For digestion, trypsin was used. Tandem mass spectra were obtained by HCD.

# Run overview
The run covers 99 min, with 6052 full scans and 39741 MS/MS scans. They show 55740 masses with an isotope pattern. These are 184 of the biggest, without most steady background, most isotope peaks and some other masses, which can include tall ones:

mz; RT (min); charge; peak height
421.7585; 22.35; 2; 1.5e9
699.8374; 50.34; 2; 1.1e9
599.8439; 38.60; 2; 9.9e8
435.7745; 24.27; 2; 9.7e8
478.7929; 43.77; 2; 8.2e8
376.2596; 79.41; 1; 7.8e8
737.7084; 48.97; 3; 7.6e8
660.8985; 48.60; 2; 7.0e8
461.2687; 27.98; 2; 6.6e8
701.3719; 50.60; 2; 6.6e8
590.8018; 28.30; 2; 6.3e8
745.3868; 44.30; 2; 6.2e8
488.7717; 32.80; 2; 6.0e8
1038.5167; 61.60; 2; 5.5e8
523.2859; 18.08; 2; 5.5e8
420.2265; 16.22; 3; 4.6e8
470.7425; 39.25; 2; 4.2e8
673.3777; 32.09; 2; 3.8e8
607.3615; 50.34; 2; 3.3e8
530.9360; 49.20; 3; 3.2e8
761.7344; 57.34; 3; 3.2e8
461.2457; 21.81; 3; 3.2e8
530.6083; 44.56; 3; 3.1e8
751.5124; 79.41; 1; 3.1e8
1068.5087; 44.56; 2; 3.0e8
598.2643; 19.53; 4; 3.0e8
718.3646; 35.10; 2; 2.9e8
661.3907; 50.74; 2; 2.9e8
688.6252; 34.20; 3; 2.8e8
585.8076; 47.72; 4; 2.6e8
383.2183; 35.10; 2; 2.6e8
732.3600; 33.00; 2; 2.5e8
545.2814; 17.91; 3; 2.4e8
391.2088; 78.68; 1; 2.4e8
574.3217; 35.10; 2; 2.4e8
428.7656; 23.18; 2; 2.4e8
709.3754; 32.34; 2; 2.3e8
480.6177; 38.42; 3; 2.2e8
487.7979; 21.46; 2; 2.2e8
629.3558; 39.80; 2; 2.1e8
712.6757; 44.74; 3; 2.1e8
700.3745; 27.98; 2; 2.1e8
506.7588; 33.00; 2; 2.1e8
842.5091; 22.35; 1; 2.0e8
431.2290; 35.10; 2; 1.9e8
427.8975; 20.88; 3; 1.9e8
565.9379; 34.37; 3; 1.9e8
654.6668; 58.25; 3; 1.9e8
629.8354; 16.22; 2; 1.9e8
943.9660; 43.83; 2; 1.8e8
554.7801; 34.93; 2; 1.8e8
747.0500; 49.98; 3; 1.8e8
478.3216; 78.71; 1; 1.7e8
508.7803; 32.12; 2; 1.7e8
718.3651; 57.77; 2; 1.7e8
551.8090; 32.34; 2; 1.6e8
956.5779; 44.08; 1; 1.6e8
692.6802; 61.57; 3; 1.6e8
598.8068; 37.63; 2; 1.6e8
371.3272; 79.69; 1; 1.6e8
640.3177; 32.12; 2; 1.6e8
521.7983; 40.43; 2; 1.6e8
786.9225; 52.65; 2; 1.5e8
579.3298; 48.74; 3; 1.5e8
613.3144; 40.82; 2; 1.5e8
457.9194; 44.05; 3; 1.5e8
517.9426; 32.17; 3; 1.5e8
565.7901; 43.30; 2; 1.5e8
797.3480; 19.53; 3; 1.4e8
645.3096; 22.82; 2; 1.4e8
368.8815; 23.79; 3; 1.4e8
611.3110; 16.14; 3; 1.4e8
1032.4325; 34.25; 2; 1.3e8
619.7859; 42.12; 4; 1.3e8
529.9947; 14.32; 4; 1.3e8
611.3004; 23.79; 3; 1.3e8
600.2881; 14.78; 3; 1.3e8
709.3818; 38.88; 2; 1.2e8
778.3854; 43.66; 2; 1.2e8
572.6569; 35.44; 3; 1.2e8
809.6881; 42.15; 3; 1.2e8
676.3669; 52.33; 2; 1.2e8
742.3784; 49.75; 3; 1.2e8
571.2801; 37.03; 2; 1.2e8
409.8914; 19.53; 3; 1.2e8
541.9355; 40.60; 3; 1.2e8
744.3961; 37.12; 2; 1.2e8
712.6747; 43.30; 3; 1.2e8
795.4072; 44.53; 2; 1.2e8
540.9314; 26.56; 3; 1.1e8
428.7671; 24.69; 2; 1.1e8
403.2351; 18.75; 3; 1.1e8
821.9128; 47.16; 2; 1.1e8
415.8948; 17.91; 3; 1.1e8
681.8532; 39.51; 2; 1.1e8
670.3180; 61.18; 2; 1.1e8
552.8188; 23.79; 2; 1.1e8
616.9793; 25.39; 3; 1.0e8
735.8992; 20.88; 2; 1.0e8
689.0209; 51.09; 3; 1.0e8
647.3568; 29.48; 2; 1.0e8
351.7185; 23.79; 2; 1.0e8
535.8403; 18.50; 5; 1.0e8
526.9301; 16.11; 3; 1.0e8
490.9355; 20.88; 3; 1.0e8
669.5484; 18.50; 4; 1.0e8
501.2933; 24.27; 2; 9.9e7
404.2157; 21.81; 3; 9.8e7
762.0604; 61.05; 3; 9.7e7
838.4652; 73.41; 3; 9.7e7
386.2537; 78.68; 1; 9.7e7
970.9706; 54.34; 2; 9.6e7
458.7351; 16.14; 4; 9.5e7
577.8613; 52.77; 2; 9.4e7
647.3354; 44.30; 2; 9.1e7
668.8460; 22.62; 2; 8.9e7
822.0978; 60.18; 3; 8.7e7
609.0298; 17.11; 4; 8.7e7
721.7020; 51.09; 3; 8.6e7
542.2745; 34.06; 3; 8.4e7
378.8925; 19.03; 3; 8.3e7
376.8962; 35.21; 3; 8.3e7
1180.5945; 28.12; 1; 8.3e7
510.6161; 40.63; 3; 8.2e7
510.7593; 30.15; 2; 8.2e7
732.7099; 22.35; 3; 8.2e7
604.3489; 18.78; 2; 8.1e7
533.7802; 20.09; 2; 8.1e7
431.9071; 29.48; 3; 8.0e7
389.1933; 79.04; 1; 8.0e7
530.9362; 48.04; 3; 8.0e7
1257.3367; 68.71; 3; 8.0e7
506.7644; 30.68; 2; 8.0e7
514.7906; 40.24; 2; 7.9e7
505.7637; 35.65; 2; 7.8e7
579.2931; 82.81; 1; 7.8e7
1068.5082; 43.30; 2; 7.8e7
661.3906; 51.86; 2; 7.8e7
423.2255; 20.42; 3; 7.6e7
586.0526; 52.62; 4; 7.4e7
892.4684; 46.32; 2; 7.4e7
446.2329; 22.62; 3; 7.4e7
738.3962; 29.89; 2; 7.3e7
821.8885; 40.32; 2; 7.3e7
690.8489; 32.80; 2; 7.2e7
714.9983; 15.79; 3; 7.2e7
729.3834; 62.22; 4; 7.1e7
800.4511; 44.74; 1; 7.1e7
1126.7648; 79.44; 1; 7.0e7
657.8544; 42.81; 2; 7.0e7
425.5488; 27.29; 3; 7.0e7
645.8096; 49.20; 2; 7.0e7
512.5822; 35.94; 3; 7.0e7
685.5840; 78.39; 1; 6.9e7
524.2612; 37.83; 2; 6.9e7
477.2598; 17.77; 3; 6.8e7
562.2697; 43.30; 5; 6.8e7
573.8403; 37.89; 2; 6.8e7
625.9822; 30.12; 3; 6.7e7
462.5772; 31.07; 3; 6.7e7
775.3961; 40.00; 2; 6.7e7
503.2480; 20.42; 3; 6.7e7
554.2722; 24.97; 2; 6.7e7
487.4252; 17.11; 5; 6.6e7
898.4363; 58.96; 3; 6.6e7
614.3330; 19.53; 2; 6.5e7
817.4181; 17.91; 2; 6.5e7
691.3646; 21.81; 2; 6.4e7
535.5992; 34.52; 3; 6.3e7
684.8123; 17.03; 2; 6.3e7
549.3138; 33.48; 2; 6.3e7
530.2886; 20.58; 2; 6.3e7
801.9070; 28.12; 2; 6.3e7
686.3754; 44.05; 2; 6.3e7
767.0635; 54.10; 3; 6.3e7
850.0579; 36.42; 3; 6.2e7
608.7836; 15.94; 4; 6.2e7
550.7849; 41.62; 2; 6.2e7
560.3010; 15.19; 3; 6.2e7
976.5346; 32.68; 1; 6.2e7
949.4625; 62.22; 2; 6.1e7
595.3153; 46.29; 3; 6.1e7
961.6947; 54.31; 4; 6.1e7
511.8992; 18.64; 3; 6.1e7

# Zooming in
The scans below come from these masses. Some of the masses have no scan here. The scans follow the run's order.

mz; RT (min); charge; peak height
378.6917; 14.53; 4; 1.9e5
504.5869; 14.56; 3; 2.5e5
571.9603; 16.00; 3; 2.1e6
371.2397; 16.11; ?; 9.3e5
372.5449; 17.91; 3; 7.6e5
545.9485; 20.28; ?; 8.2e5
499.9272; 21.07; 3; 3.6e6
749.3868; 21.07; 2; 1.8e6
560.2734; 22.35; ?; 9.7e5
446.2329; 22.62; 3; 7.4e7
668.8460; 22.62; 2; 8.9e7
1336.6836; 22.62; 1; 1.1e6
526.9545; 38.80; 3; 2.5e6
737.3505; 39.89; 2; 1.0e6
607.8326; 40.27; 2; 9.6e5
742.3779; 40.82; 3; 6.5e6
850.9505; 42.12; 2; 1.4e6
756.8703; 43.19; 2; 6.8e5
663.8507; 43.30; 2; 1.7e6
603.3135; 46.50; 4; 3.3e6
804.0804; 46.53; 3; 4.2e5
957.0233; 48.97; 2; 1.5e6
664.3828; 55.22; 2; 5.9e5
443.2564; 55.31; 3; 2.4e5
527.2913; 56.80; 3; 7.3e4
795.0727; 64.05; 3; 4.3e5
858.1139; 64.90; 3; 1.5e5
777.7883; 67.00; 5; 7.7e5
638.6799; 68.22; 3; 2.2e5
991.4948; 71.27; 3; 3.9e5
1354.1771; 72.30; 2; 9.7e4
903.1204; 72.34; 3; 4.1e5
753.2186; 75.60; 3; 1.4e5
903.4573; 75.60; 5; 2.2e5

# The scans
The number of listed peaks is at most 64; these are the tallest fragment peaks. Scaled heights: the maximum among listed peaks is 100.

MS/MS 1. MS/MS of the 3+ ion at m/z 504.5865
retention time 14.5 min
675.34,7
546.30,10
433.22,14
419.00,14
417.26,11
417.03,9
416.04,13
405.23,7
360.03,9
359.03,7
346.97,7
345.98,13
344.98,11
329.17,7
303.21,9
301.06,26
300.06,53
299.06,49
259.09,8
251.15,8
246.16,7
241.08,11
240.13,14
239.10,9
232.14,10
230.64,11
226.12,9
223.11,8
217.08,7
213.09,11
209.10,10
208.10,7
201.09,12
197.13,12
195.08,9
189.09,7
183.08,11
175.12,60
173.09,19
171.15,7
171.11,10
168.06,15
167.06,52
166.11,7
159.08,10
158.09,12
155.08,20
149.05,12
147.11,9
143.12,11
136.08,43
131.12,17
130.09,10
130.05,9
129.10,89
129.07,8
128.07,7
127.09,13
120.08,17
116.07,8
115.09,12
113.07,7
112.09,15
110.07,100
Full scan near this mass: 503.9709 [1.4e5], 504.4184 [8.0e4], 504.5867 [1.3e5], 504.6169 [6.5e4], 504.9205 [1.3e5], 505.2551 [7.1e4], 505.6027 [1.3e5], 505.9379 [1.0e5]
Candidate peptides: {"EALHAVTDEENKR": "very high, 99%"}
Fragment assignments:
110.07 → imm(H)
112.09 → imm(R-17)
158.09 → y1-17
173.09 → a2
175.12 → y1
183.08 → b2-18
201.09 → b2
226.12 → b4^2+
303.21 → y2
329.17 → y5-18^2+
417.26 → y3
433.22 → b4-18
546.30 → y4
675.34 → y5

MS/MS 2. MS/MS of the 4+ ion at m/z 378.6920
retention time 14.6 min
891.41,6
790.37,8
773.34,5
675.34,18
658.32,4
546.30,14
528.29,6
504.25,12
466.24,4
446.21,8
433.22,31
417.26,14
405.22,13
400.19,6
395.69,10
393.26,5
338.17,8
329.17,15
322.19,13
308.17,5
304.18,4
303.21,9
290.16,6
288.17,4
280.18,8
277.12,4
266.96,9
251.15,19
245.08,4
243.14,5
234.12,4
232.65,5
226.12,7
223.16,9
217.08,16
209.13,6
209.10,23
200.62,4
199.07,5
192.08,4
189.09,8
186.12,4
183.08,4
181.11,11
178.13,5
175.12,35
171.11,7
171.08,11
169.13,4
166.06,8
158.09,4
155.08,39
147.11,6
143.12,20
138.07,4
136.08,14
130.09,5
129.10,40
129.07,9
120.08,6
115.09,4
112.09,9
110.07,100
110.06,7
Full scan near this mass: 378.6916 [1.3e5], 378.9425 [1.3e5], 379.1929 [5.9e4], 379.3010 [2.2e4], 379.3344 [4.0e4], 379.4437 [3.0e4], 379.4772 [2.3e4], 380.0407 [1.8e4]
Same neutral mass as scan 1, in a different charge state and at about the same time. The peaks in common include scan 1's b4^2+, y1, y2, y3, y4 and y5.
Candidate peptides: {"EALHAVTDEENKR": "very high, 99%"}
Fragment assignments:
110.07 → imm(H)
112.09 → imm(R-17)
143.12 → internal AV-28
158.09 → y1-17
171.11 → internal AV
175.12 → y1
181.11 → internal HA-28
183.08 → b2-18
189.09 → internal TD-28
199.07 → internal TD-18
200.62 → y3-17^2+
209.10 → internal HA
209.13 → y3^2+
217.08 → internal TD
223.16 → internal LH-28
226.12 → b4^2+
243.14 → internal NK
245.08 → internal DE
251.15 → internal LH
303.21 → y2
308.17 → internal HAV
322.19 → internal ALH
329.17 → y5-18^2+
338.17 → y5^2+
395.69 → y6^2+
400.19 → y10^3+
417.26 → y3
433.22 → b4-18
446.21 → y7^2+
504.25 → b5-18
528.29 → y4-18
546.30 → y4
658.32 → y5-17
675.34 → y5
773.34 → y6-17
790.37 → y6
891.41 → y7

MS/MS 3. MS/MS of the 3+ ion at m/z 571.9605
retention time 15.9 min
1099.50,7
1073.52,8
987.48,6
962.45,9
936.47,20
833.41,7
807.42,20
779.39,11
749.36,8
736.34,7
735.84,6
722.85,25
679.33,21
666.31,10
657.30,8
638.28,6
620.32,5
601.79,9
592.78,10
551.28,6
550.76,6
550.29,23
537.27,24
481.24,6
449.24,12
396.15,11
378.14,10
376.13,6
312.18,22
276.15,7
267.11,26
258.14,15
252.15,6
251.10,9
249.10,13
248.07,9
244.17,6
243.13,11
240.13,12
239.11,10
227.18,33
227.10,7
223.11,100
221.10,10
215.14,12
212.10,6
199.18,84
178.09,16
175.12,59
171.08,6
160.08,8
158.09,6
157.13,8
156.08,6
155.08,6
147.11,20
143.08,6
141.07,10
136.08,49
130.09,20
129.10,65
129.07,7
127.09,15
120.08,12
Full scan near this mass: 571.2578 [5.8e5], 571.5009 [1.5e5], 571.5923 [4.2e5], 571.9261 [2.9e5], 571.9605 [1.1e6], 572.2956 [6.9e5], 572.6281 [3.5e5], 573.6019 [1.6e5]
Candidate peptides: no confident match

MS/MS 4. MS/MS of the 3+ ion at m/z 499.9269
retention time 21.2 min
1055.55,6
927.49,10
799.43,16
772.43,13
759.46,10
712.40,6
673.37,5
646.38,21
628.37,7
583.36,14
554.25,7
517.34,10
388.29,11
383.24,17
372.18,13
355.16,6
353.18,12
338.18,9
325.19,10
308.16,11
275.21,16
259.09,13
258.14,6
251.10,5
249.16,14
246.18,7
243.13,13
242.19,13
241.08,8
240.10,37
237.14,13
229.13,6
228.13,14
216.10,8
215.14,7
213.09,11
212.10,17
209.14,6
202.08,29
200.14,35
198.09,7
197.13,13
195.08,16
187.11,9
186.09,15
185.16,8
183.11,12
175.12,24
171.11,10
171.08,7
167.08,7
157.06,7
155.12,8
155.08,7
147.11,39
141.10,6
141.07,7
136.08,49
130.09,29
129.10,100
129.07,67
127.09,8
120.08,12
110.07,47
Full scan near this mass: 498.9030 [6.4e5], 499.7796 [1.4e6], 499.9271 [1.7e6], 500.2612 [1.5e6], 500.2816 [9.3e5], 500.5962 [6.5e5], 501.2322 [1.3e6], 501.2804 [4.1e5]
Candidate peptides: {"GASNLGAGASESLHVK": "very high, 99%"}
Fragment assignments:
110.07 → imm(H)
129.07 → b2
129.10 → y1-18
130.09 → y1-17
147.11 → y1
186.09 → internal GAG
198.09 → b3-18
216.10 → b3
246.18 → y2
338.18 → internal SLH
383.24 → y3
554.25 → b7-17
583.36 → y5
712.40 → y6
799.43 → y7
927.49 → y9
1055.55 → y11

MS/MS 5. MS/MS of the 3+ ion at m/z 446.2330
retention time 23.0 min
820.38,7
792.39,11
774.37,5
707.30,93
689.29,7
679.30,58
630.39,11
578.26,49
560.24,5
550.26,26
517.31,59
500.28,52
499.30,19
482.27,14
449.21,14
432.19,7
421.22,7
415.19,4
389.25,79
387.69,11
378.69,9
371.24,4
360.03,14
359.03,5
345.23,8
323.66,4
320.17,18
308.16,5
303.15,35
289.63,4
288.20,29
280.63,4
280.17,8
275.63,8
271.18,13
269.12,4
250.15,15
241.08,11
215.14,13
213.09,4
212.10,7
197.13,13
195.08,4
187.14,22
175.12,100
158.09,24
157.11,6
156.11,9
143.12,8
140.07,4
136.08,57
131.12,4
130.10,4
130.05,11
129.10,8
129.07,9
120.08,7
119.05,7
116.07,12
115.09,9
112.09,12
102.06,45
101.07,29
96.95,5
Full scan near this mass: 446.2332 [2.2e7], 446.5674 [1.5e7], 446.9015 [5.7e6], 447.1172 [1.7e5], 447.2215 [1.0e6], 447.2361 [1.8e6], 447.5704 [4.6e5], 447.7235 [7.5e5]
Candidate peptides: {"YREEELQTLR": "very high, 99%"}
Fragment assignments:
101.07 → imm(Q)
102.06 → imm(E)
112.09 → imm(R-17)
136.08 → imm(Y)
157.11 → y1-18
158.09 → y1-17
175.12 → y1
187.14 → internal TL-28
197.13 → internal TL-18
215.14 → internal TL
250.15 → y4-18^2+
271.18 → y2-17
280.63 → b4-18^2+
288.20 → y2
289.63 → b4^2+
303.15 → b2-17
320.17 → b2
371.24 → y3-18
389.25 → y3
415.19 → internal REE
421.22 → a3
432.19 → b3-17
449.21 → b3
499.30 → y4-18
500.28 → y4-17
517.31 → y4
550.26 → a4
560.24 → b4-18
578.26 → b4
630.39 → y5
679.30 → a5
689.29 → b5-18
707.30 → b5
792.39 → a6
820.38 → b6

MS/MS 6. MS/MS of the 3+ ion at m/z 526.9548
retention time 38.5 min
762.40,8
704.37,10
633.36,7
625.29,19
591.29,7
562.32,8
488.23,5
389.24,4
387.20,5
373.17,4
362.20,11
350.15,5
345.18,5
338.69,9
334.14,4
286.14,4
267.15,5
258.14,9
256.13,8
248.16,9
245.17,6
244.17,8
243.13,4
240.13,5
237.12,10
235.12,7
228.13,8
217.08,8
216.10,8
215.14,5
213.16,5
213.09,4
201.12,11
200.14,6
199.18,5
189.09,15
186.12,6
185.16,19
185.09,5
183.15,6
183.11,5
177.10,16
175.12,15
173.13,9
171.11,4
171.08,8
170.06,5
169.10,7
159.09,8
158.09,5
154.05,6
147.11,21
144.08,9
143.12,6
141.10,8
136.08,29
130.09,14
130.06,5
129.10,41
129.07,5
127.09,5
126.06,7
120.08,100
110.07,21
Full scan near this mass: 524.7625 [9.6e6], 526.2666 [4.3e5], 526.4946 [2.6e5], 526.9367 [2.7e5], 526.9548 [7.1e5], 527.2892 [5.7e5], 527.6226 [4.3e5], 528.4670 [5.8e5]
Candidate peptides: {"[Carbamidomethyl]-GFSKNILEASLNTK": "low, 45%", "GFSK[Carbamidomethyl]NILEASLNTK": "very low, 25%"}
Fragment assignments for the leading candidate:
120.08 → imm(F)
129.10 → y1-18
130.09 → y1-17
147.11 → y1
248.16 → y2
345.18 → y3-17
362.20 → y3
562.32 → y5
591.29 → b5
633.36 → y6
704.37 → b6
762.40 → y7

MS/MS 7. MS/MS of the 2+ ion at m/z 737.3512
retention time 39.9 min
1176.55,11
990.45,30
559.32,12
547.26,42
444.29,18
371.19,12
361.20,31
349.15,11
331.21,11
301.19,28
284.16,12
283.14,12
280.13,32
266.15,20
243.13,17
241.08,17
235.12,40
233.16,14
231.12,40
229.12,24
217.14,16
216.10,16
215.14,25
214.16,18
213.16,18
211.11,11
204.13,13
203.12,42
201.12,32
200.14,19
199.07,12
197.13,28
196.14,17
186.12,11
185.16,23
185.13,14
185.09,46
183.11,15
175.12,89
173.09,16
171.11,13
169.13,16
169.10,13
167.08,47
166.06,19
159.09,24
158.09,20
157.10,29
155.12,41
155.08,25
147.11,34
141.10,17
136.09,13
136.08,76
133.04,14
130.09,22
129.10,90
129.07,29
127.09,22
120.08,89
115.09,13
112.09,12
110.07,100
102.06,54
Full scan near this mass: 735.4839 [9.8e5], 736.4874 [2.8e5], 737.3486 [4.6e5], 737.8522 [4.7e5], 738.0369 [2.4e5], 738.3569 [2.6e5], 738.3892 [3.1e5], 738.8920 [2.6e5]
Candidate peptides: {"EAPSVSQIDGEWR": "high, 90%"}
Fragment assignments:
102.06 → a1
112.09 → imm(R-17)
158.09 → y1-17
159.09 → imm(W)
173.09 → a2
175.12 → y1
266.15 → internal PSV-18
280.13 → b3-18
284.16 → internal PSV
361.20 → y2
371.19 → internal PSVS
547.26 → y4
990.45 → y8
1176.55 → y10

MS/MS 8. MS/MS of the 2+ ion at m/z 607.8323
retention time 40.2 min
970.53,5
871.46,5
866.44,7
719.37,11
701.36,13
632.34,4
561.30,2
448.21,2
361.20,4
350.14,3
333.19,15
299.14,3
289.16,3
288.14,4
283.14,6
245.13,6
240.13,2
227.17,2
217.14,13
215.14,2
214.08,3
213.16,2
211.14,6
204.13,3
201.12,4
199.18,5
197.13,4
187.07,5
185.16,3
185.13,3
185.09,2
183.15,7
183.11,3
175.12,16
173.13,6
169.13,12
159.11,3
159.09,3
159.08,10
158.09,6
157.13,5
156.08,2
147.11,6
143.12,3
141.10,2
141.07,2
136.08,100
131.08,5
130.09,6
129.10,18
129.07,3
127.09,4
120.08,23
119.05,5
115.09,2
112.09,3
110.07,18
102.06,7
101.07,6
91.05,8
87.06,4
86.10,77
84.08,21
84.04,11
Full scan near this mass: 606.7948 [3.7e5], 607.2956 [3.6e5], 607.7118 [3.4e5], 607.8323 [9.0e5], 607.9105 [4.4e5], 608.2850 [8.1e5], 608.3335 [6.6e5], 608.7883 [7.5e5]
Candidate peptides: {"IMVGLPSVENR": "very high, 98%"}
Fragment assignments:
84.04 → imm(E-18)
86.10 → imm(L/I)
87.06 → imm(N)
102.06 → imm(E)
112.09 → imm(R-17)
158.09 → y1-17
175.12 → y1
217.14 → a2
245.13 → b2
288.14 → internal MVG
289.16 → y2
701.36 → y6
871.46 → y8
970.53 → y9
Further peaks fit a co-eluting peptide: DAYFSAIDGTR, 2+, precursor 608.28. Ions: b2 187.07, y3 333.19, b3 350.14, y4 448.21, y5 561.30, y6 632.34, y7 719.37, y8 866.44

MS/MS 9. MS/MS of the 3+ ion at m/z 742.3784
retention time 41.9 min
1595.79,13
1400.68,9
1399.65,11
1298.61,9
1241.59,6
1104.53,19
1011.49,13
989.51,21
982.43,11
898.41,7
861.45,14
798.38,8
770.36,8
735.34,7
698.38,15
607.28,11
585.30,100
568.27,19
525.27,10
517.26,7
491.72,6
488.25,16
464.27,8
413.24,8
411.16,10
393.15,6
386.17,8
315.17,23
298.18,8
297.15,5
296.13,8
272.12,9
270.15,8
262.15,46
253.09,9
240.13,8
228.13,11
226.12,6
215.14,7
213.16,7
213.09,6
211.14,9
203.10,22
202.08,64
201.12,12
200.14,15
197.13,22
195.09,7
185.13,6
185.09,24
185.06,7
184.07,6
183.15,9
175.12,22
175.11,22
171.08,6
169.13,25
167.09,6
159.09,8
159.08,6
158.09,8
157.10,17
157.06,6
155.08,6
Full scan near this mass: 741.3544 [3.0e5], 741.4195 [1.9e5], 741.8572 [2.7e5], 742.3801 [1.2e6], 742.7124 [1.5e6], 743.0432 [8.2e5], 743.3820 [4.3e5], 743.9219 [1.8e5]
Candidate peptides: {"TTSNLLPVTGHDQYLPPESR": "very high, 99%"}
Fragment assignments:
158.09 → y1-17
159.08 → internal TG
167.09 → internal GH-28
169.13 → internal PV-28
175.11 → a2
175.12 → y1
183.15 → internal LP-28
184.07 → internal SN-18
185.09 → b2-18
195.09 → internal GH
197.13 → internal PV
200.14 → internal NL-28
201.12 → internal VT
202.08 → internal SN
203.10 → b2
211.14 → internal LP
228.13 → internal NL
253.09 → internal HD
262.15 → y2
272.12 → b3-18
297.15 → internal SNL-18
298.18 → internal PVT
315.17 → internal SNL
386.17 → b4-18
488.25 → y4
517.26 → b5
568.27 → y5-17
585.30 → y5
607.28 → internal PVTGHD
698.38 → y6
861.45 → y7
989.51 → y8
1104.53 → y9
1241.59 → y10
1298.61 → y11
1399.65 → y12
1595.79 → y14

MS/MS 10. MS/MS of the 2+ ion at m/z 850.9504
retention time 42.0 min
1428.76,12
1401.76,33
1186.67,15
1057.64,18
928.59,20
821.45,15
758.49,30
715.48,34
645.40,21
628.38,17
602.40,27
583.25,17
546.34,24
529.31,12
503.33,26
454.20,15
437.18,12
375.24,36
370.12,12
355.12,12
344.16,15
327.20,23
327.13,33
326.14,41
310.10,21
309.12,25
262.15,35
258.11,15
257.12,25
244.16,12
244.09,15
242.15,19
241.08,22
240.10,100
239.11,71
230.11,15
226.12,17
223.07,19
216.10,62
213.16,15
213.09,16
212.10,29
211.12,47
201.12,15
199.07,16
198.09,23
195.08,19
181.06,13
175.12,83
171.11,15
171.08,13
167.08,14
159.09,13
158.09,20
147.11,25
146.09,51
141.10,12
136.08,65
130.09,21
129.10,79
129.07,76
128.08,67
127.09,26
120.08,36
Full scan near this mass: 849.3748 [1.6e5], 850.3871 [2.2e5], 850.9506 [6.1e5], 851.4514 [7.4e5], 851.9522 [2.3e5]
Candidate peptides: no reliable match

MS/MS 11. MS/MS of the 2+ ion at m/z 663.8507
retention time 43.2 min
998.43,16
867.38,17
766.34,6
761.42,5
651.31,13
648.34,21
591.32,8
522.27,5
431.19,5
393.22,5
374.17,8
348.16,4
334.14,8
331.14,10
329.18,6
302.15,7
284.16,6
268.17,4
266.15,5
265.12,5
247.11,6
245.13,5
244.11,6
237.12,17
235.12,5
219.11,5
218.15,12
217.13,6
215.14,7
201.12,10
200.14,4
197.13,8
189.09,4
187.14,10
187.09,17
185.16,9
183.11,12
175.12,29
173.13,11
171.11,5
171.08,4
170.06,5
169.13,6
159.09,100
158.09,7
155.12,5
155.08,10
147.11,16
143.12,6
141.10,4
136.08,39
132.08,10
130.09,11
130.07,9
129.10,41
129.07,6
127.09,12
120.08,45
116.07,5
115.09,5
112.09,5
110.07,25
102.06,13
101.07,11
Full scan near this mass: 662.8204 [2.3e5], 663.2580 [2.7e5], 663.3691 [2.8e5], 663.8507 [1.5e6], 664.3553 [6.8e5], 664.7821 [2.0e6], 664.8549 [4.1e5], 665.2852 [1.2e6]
Candidate peptides: {"ISTYTIGPFEAK": "very high, 99%"}
Fragment assignments:
102.06 → imm(E)
120.08 → imm(F)
129.10 → y1-18
130.09 → y1-17
136.08 → imm(Y)
147.11 → y1
173.13 → a2
183.11 → b2-18
200.14 → y2-18
201.12 → b2
218.15 → y2
268.17 → internal IGP
284.16 → b3-18
302.15 → internal GPF
329.18 → y3-18
348.16 → internal FEA
374.17 → internal PFE
431.19 → internal GPFE
591.32 → y5
648.34 → y6
761.42 → y7
Further peaks fit a co-eluting peptide: SGWMTDEEFAR, 2+, precursor 664.78. Ions: y1 175.12, b3 331.14, y3 393.22, y4 522.27, y5 651.31, y6 766.34, y7 867.38, y8 998.43

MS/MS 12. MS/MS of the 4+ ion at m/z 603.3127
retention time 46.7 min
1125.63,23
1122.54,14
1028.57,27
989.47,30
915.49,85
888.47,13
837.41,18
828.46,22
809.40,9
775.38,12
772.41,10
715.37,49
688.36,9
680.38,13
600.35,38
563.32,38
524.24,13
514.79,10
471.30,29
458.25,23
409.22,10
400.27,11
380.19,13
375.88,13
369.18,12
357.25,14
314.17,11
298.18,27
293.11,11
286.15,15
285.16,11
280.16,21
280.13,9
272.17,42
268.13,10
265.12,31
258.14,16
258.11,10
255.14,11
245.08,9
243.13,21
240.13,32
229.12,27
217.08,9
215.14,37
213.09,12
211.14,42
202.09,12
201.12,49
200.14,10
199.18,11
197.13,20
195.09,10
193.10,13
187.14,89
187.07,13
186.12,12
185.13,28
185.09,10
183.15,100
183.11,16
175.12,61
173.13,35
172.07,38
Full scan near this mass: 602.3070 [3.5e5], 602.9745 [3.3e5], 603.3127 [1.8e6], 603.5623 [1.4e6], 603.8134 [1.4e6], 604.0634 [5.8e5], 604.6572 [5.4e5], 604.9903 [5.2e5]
Candidate peptides: {"AIELHGSELDGYPLSIDEAKPR": "very high, 99%"}
Fragment assignments:
175.12 → y1
185.13 → b2
255.14 → y2-17
272.17 → y2
280.16 → internal PLS-18
298.18 → internal PLS
314.17 → b3
375.88 → y10^3+
380.19 → internal ELH
400.27 → y3
458.25 → y8^2+
471.30 → y4
514.79 → y9^2+
563.32 → y10^2+
600.35 → y5
715.37 → y6
828.46 → y7
837.41 → b8
915.49 → y8
1028.57 → y9
1122.54 → b11
1125.63 → y10

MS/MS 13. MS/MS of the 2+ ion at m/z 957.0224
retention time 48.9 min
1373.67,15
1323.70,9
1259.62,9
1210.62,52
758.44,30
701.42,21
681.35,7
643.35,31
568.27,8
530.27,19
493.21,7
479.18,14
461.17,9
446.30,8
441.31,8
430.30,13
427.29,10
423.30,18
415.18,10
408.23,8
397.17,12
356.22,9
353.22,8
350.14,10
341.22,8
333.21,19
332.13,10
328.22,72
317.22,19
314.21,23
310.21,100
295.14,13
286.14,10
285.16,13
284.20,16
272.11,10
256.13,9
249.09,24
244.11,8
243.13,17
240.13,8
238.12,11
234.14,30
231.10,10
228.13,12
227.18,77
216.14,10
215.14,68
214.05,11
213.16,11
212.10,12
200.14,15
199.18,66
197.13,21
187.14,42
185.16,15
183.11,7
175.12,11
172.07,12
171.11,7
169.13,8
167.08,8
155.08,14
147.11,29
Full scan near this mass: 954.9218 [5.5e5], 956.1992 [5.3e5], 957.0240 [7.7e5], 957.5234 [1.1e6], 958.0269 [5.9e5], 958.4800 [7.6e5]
Candidate peptides: {"IITLVGGPC[Propionamide]TEGPGTIVSK": "moderate, 70%"}
Fragment assignments:
147.11 → y1
155.08 → internal GP
185.16 → internal LV-28
187.14 → internal IT-28
197.13 → internal IT-18
199.18 → a2
212.10 → internal GGP
213.16 → internal LV
215.14 → internal IT
216.14 → y2-18
227.18 → b2
231.10 → internal TE
234.14 → y2
238.12 → internal PGT-18
244.11 → internal PC[Propionamide]-28
256.13 → internal PGT
272.11 → internal PC[Propionamide]
310.21 → b3-18
314.21 → internal TLV
328.22 → b3
333.21 → y3
423.30 → b4-18
427.29 → internal ITLV
441.31 → b4
446.30 → y4
701.42 → y7
758.44 → y8
1259.62 → y12
1373.67 → y14

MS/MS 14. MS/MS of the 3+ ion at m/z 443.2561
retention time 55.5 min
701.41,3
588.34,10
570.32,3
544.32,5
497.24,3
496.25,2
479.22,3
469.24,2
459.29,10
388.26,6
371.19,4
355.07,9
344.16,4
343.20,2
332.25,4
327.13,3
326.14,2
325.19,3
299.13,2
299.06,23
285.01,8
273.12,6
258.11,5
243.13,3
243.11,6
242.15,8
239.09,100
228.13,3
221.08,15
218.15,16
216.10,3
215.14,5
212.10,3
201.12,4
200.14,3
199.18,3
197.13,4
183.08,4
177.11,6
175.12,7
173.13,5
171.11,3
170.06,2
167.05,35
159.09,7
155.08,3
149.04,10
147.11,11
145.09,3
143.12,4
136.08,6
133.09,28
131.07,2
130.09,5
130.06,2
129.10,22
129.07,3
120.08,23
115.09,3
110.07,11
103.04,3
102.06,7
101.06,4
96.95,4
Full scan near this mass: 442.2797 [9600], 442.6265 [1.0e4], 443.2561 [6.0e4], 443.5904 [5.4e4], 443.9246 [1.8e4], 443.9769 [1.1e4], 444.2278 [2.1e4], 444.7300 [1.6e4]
Candidate peptides: {"TNGAVALLEAGLAK": "very high, 99%"}
Fragment assignments:
102.06 → imm(E)
129.10 → y1-18
130.09 → y1-17
147.11 → y1
200.14 → y2-18
201.12 → y2-17
216.10 → b2
218.15 → y2
273.12 → b3
326.14 → b4-18
327.13 → b4-17
344.16 → b4
388.26 → y4
459.29 → y5
496.25 → b6-18
497.24 → b6-17
570.32 → y6-18
588.34 → y6
701.41 → y7

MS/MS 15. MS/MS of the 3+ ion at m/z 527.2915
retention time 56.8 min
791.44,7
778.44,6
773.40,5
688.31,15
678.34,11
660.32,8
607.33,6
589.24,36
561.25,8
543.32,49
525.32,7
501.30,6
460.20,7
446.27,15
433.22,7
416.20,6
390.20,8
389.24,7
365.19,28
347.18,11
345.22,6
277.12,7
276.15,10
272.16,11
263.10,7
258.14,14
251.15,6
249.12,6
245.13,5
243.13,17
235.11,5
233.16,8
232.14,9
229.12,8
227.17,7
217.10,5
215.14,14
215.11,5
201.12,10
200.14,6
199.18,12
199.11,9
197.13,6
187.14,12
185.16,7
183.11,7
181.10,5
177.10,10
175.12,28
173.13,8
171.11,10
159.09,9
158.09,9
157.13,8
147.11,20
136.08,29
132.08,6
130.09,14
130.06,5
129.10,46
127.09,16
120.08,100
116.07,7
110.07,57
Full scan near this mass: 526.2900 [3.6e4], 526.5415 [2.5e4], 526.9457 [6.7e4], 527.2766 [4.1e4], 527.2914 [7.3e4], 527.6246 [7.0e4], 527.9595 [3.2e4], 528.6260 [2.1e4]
Candidate peptides: {"NLHPFSLLDPTIGR": "high, 90%"}
Fragment assignments:
110.07 → imm(H)
120.08 → imm(F)
158.09 → y1-17
171.11 → internal IG
173.13 → internal SL-28
175.12 → y1
181.10 → internal PT-18
183.11 → internal SL-18
187.14 → internal TI-28
197.13 → internal TI-18
199.11 → internal PT
199.18 → internal LL-28
200.14 → a2
201.12 → internal SL
215.11 → y2-17
215.14 → internal TI
217.10 → internal FS-18
227.17 → internal LL
229.12 → internal LD
232.14 → y2
235.11 → internal FS
245.13 → internal PF
251.15 → internal LH
272.16 → y5^2+
345.22 → y3
347.18 → b3-18
365.19 → b3
446.27 → y4
525.32 → y5-18
543.32 → y5
678.34 → b6-18

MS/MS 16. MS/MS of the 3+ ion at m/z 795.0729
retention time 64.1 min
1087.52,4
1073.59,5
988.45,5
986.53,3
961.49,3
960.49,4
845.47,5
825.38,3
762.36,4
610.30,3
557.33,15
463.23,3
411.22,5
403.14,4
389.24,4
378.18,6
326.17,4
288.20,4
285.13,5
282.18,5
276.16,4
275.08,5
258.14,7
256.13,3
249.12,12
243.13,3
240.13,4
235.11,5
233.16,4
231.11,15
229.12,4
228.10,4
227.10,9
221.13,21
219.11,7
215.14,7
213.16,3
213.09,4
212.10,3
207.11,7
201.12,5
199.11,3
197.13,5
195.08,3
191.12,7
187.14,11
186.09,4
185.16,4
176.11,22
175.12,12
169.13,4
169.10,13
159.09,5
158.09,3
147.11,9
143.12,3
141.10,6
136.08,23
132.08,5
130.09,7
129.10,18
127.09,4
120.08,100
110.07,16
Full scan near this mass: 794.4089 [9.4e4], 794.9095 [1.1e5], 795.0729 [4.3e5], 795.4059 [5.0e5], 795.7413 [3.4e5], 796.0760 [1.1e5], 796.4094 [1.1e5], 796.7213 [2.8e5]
Candidate peptides: {"FTFASSVPEVHFSQYVPALEK": "high, 90%"}
Fragment assignments:
110.07 → imm(H)
120.08 → imm(F)
129.10 → y1-18
130.09 → y1-17
136.08 → imm(Y)
141.10 → internal PA-28
147.11 → y1
169.10 → internal PA
169.13 → internal VP-28
191.12 → internal FA-28
197.13 → internal VP
199.11 → internal PE-28
201.12 → internal EV-28
207.11 → internal FS-28
215.14 → internal LE-28
219.11 → internal FA
221.13 → a2
227.10 → internal PE
229.12 → internal EV
231.11 → b2-18
235.11 → internal FS
243.13 → internal LE
249.12 → b2
258.14 → y2-18
276.16 → y2
282.18 → internal PAL
285.13 → internal HF
326.17 → internal VPE
378.18 → b3-18
389.24 → y3
411.22 → internal PALE
463.23 → internal PEVH
557.33 → y5
610.30 → internal PEVHF

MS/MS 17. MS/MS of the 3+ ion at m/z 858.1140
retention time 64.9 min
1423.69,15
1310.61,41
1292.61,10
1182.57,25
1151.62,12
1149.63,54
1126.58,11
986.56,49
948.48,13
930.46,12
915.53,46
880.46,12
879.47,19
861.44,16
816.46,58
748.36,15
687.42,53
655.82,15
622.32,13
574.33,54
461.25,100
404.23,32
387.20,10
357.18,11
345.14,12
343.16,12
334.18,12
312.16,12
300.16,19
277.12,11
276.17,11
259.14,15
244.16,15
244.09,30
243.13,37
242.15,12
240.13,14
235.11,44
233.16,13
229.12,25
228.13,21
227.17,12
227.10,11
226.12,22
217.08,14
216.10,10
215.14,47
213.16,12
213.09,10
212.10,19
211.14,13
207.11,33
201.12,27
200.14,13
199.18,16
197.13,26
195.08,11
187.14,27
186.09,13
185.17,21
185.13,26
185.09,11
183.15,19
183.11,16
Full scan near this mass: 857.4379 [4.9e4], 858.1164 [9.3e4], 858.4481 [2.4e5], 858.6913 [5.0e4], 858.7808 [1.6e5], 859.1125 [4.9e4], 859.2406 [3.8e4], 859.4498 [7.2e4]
Candidate peptides: {"ELLEHSGLSTDQIYAVELIGGATR": "very high, 99%"}
Fragment assignments:
183.11 → internal LS-18
186.09 → internal GGA
199.18 → internal LL-28
201.12 → internal LS
207.11 → internal YA-28
215.14 → a2
216.10 → internal DQ-28
217.08 → internal TD
227.17 → internal LL
228.13 → internal IGG
229.12 → internal VE
235.11 → internal YA
242.15 → internal QI
243.13 → b2
244.09 → internal DQ
259.14 → y2-17
276.17 → y2
300.16 → internal AVE
334.18 → internal YAV
345.14 → internal TDQ
357.18 → internal DQI
387.20 → y4-17
404.23 → y4
461.25 → y5
574.33 → y6
622.32 → b5
655.82 → b12^2+
687.42 → y7
748.36 → b7-18
816.46 → y8
861.44 → b8-18
879.47 → b8
915.53 → y9
948.48 → b9-18
986.56 → y10
1149.63 → y11
1182.57 → b11
1292.61 → b12-18
1310.61 → b12
1423.69 → b13

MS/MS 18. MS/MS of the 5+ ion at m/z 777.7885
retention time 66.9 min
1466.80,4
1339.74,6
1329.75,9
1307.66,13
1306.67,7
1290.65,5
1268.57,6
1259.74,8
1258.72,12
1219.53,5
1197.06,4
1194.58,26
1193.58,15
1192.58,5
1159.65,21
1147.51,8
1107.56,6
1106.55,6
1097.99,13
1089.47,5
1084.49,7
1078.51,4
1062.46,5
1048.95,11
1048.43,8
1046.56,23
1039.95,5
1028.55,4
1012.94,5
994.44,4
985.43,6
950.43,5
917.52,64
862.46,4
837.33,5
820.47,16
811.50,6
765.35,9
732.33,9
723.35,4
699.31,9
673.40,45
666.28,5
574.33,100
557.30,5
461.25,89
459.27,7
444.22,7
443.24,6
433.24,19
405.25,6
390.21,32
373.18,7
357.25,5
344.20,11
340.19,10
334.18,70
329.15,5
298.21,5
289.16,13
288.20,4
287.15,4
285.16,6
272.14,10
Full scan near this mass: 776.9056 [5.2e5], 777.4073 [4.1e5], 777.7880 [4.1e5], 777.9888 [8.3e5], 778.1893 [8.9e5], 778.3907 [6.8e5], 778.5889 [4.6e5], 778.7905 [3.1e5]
Candidate peptides: {"AYVVVNDSC[Carbamidomethyl]YHQLMSHWLNTHAVIEPFVIATNR": "high, 90%"}
Fragment assignments:
272.14 → y2-17
298.21 → internal VVV
329.15 → internal VND
334.18 → b3
340.19 → internal IEP
344.20 → internal PFV
373.18 → y3-17
390.21 → y3
405.25 → a4
433.24 → b4
443.24 → y4-18
444.22 → y4-17
459.27 → y8^2+
461.25 → y4
557.30 → y5-17
574.33 → y5
673.40 → y6
820.47 → y7
917.52 → y8
1028.55 → y9-18
1046.56 → y9
1159.65 → y10
1258.72 → y11
1329.75 → y12
1466.80 → y13

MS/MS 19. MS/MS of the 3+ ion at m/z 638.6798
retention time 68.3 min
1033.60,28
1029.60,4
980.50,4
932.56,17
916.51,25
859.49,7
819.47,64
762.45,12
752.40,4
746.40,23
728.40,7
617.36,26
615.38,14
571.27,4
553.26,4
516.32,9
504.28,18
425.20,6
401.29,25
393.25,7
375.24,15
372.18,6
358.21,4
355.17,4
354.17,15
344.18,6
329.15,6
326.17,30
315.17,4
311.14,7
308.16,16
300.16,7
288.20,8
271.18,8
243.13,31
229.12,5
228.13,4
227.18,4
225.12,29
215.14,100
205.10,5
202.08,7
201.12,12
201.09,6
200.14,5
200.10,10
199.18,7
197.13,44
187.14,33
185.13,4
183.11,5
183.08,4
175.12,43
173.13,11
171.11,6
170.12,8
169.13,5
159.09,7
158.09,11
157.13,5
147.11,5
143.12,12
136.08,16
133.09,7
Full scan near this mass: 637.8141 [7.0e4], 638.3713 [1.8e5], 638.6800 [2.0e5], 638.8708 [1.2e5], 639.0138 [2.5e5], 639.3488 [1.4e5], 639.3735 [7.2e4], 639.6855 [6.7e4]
Candidate peptides: {"ELEAQISNLGLELESLR": "very high, 99%"}
Fragment assignments:
143.12 → internal LG-28
158.09 → y1-17
171.11 → internal LG
173.13 → internal IS-28
175.12 → y1
183.08 → internal EA-18
183.11 → internal IS-18
200.10 → internal AQ
200.14 → internal NL-28
201.09 → internal EA
201.12 → internal IS
202.08 → internal SN
215.14 → a2
225.12 → b2-18
228.13 → internal NL
243.13 → b2
271.18 → y2-17
288.20 → y2
300.16 → internal GLE
311.14 → internal EAQ-18
315.17 → internal ISN
329.15 → internal EAQ
344.18 → a3
354.17 → b3-18
358.21 → y3-17
372.18 → b3
375.24 → y3
425.20 → b4-18
504.28 → y4
553.26 → b5-18
571.27 → b5
617.36 → y5
728.40 → y6-18
746.40 → y6
859.49 → y7
916.51 → y8
980.50 → b9-18
1029.60 → y9

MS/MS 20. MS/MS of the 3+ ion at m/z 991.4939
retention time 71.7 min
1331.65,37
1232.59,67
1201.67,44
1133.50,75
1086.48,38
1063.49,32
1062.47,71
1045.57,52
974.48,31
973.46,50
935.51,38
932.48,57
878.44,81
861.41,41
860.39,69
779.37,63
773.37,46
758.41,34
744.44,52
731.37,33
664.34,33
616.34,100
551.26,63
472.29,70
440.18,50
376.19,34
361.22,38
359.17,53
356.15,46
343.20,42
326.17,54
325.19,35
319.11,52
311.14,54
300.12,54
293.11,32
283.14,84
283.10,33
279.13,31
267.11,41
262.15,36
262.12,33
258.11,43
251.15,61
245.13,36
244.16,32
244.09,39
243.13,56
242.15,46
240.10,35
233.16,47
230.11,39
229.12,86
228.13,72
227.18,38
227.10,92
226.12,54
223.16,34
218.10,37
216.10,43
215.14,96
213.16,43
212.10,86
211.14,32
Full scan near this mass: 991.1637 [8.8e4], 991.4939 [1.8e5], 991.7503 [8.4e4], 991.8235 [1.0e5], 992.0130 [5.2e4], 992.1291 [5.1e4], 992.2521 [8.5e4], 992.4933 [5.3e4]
Candidate peptides: {"C[Carbamidomethyl]SALQWNPEVITQLVVASDEDGSPSLR as its M+1 isotope": "high, 90%"}
Fragment assignments:
228.13 → y4-17^2+
319.11 → b3
472.29 → y4
616.34 → y6
731.37 → y7
1062.47 → y10
1086.48 → b9
1133.50 → y11
1232.59 → y12
1331.65 → y13

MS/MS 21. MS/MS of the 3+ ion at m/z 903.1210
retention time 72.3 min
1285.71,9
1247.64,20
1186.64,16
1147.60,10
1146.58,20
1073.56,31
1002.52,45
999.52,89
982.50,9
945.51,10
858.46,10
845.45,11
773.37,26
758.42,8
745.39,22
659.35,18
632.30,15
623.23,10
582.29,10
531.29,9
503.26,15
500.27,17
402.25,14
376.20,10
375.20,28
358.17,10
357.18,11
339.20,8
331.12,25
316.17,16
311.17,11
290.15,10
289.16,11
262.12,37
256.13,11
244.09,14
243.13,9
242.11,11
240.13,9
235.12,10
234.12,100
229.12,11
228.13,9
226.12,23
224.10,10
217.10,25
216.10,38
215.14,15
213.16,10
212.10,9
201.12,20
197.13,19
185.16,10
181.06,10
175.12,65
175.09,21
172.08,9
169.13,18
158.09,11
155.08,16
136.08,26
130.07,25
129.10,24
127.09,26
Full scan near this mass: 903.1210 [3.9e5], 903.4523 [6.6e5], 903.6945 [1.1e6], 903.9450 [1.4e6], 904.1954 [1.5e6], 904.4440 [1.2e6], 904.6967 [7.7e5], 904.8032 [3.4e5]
Candidate peptides: {"SQDYEIGDGTTGVVVLAGSLLEQAER": "very high, 99%"}
Fragment assignments:
136.08 → imm(Y)
158.09 → y1-17
175.12 → y1
216.10 → b2
331.12 → b3
358.17 → y3-17
375.20 → y3
503.26 → y4
623.23 → b5
632.30 → y5
745.39 → y6
858.46 → y7
945.51 → y8
1002.52 → y9
1073.56 → y10
1186.64 → y11
1285.71 → y12

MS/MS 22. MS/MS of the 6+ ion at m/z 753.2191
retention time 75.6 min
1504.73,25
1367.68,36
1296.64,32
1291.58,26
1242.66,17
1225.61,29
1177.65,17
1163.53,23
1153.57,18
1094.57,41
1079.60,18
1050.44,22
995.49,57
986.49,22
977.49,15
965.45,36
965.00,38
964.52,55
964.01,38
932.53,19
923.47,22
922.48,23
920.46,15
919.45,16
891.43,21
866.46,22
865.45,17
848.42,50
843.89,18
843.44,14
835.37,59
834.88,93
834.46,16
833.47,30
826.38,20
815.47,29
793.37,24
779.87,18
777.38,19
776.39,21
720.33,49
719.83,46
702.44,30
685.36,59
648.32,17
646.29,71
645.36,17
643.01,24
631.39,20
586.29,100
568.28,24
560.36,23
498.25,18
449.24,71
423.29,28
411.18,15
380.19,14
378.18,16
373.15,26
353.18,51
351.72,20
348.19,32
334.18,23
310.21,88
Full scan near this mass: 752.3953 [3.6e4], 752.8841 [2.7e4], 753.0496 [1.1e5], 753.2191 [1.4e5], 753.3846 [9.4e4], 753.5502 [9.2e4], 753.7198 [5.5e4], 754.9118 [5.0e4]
Candidate peptides: {"DGQNTPHYHLQFFTLEPNSVFLPVLLHAAMVFYVHTGSGK as its M+2 isotope": "high, 85%"}
Fragment assignments:
310.21 → internal LPV
334.18 → y7-18^2+
348.19 → y4
378.18 → internal MVF
411.18 → internal HAAM
423.29 → internal LPVL
449.24 → y5
498.25 → y9^2+
560.36 → internal PVLLH
568.28 → y6-18
586.29 → y6
631.39 → internal PVLLHA
643.01 → y18^3+
646.29 → b11^2+
648.32 → internal PHYHL
685.36 → y7
719.83 → b12^2+
720.33 → b12^2+ isotope
793.37 → b13^2+
834.88 → b14-18^2+
835.37 → b14-17^2+
843.89 → b14^2+
848.42 → y8
891.43 → b15-18^2+
964.01 → y18^2+
964.52 → y18^2+ isotope
977.49 → y9-18
995.49 → y9
1050.44 → b9
1094.57 → y10
1163.53 → b10
1225.61 → y11
1291.58 → b11
1296.64 → y12
1367.68 → y13
1504.73 → y14

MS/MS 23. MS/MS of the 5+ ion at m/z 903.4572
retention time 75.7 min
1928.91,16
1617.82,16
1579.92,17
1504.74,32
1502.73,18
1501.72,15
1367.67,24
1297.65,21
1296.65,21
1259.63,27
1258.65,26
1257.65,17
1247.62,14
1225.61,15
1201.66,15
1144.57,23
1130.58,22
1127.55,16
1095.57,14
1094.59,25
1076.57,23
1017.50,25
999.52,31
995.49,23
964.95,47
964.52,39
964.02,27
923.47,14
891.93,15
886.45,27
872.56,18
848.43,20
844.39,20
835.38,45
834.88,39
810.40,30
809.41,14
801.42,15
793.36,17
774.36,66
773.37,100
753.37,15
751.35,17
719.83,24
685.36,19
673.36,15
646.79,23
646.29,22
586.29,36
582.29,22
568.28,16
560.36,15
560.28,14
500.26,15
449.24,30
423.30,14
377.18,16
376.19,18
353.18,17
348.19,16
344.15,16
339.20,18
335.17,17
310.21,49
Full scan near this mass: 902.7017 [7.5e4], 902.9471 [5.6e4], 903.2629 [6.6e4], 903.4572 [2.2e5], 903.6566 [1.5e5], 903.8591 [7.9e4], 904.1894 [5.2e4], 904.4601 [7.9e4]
Candidate peptides: {"DGQNTPHYHLQFFTLEPNSVFLPVLLHAAMVFYVHTGSGK as its M+1 isotope": "moderate, 75%", "DGQNTPHYHLQFFTLEPN[Deamidated]SVFLPVLLHAAMVFYVHTGSGK": "very low, 15%"}
Fragment assignments for the leading candidate:
310.21 → internal LPV
348.19 → y4
423.30 → internal LPVL
449.24 → y5
560.36 → internal PVLLH
568.28 → y6-18
586.29 → y6
646.29 → b11^2+
646.79 → b11^2+ isotope
685.36 → y7
719.83 → b12^2+
793.36 → b13^2+
809.41 → y15^2+
834.88 → b14-18^2+
835.38 → b14-17^2+
848.43 → y8
891.93 → b15-17^2+
964.02 → y18^2+
964.52 → y18^2+ isotope
964.95 → b16^2+
995.49 → y9
1076.57 → y10-18
1225.61 → y11
1296.65 → y12
1297.65 → y12 isotope
1367.67 → y13
1504.74 → y14
1617.82 → y15
1928.91 → b16

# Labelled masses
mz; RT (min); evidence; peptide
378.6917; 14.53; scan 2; EALHAVTDEENKR
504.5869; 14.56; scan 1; EALHAVTDEENKR
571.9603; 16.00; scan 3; unlabelled
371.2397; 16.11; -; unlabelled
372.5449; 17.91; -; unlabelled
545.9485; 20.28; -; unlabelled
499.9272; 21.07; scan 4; GASNLGAGASESLHVK
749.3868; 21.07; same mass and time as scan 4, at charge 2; GASNLGAGASESLHVK
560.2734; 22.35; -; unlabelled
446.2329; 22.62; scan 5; YREEELQTLR
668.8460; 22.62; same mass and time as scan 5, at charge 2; YREEELQTLR
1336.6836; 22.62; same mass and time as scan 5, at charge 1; YREEELQTLR
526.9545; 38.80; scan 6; [Carbamidomethyl]-GFSKNILEASLNTK (only a guess)
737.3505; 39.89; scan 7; EAPSVSQIDGEWR
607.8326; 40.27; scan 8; IMVGLPSVENR
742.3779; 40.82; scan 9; TTSNLLPVTGHDQYLPPESR
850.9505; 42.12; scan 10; unlabelled
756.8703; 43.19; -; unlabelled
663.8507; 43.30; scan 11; ISTYTIGPFEAK
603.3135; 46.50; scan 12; AIELHGSELDGYPLSIDEAKPR
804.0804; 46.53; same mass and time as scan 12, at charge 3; AIELHGSELDGYPLSIDEAKPR
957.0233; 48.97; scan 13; IITLVGGPC[Propionamide]TEGPGTIVSK (uncertain)
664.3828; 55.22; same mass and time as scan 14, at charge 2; TNGAVALLEAGLAK
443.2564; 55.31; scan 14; TNGAVALLEAGLAK
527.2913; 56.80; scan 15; NLHPFSLLDPTIGR
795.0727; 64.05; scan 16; FTFASSVPEVHFSQYVPALEK
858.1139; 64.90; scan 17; ELLEHSGLSTDQIYAVELIGGATR
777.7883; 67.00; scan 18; AYVVVNDSC[Carbamidomethyl]YHQLMSHWLNTHAVIEPFVIATNR
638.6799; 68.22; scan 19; ELEAQISNLGLELESLR
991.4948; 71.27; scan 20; C[Carbamidomethyl]SALQWNPEVITQLVVASDEDGSPSLR as its M+1 isotope
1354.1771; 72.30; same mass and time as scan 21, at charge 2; SQDYEIGDGTTGVVVLAGSLLEQAER
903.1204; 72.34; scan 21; SQDYEIGDGTTGVVVLAGSLLEQAER
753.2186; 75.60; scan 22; DGQNTPHYHLQFFTLEPNSVFLPVLLHAAMVFYVHTGSGK as its M+2 isotope
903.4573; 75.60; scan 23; DGQNTPHYHLQFFTLEPNSVFLPVLLHAAMVFYVHTGSGK as its M+1 isotope (uncertain)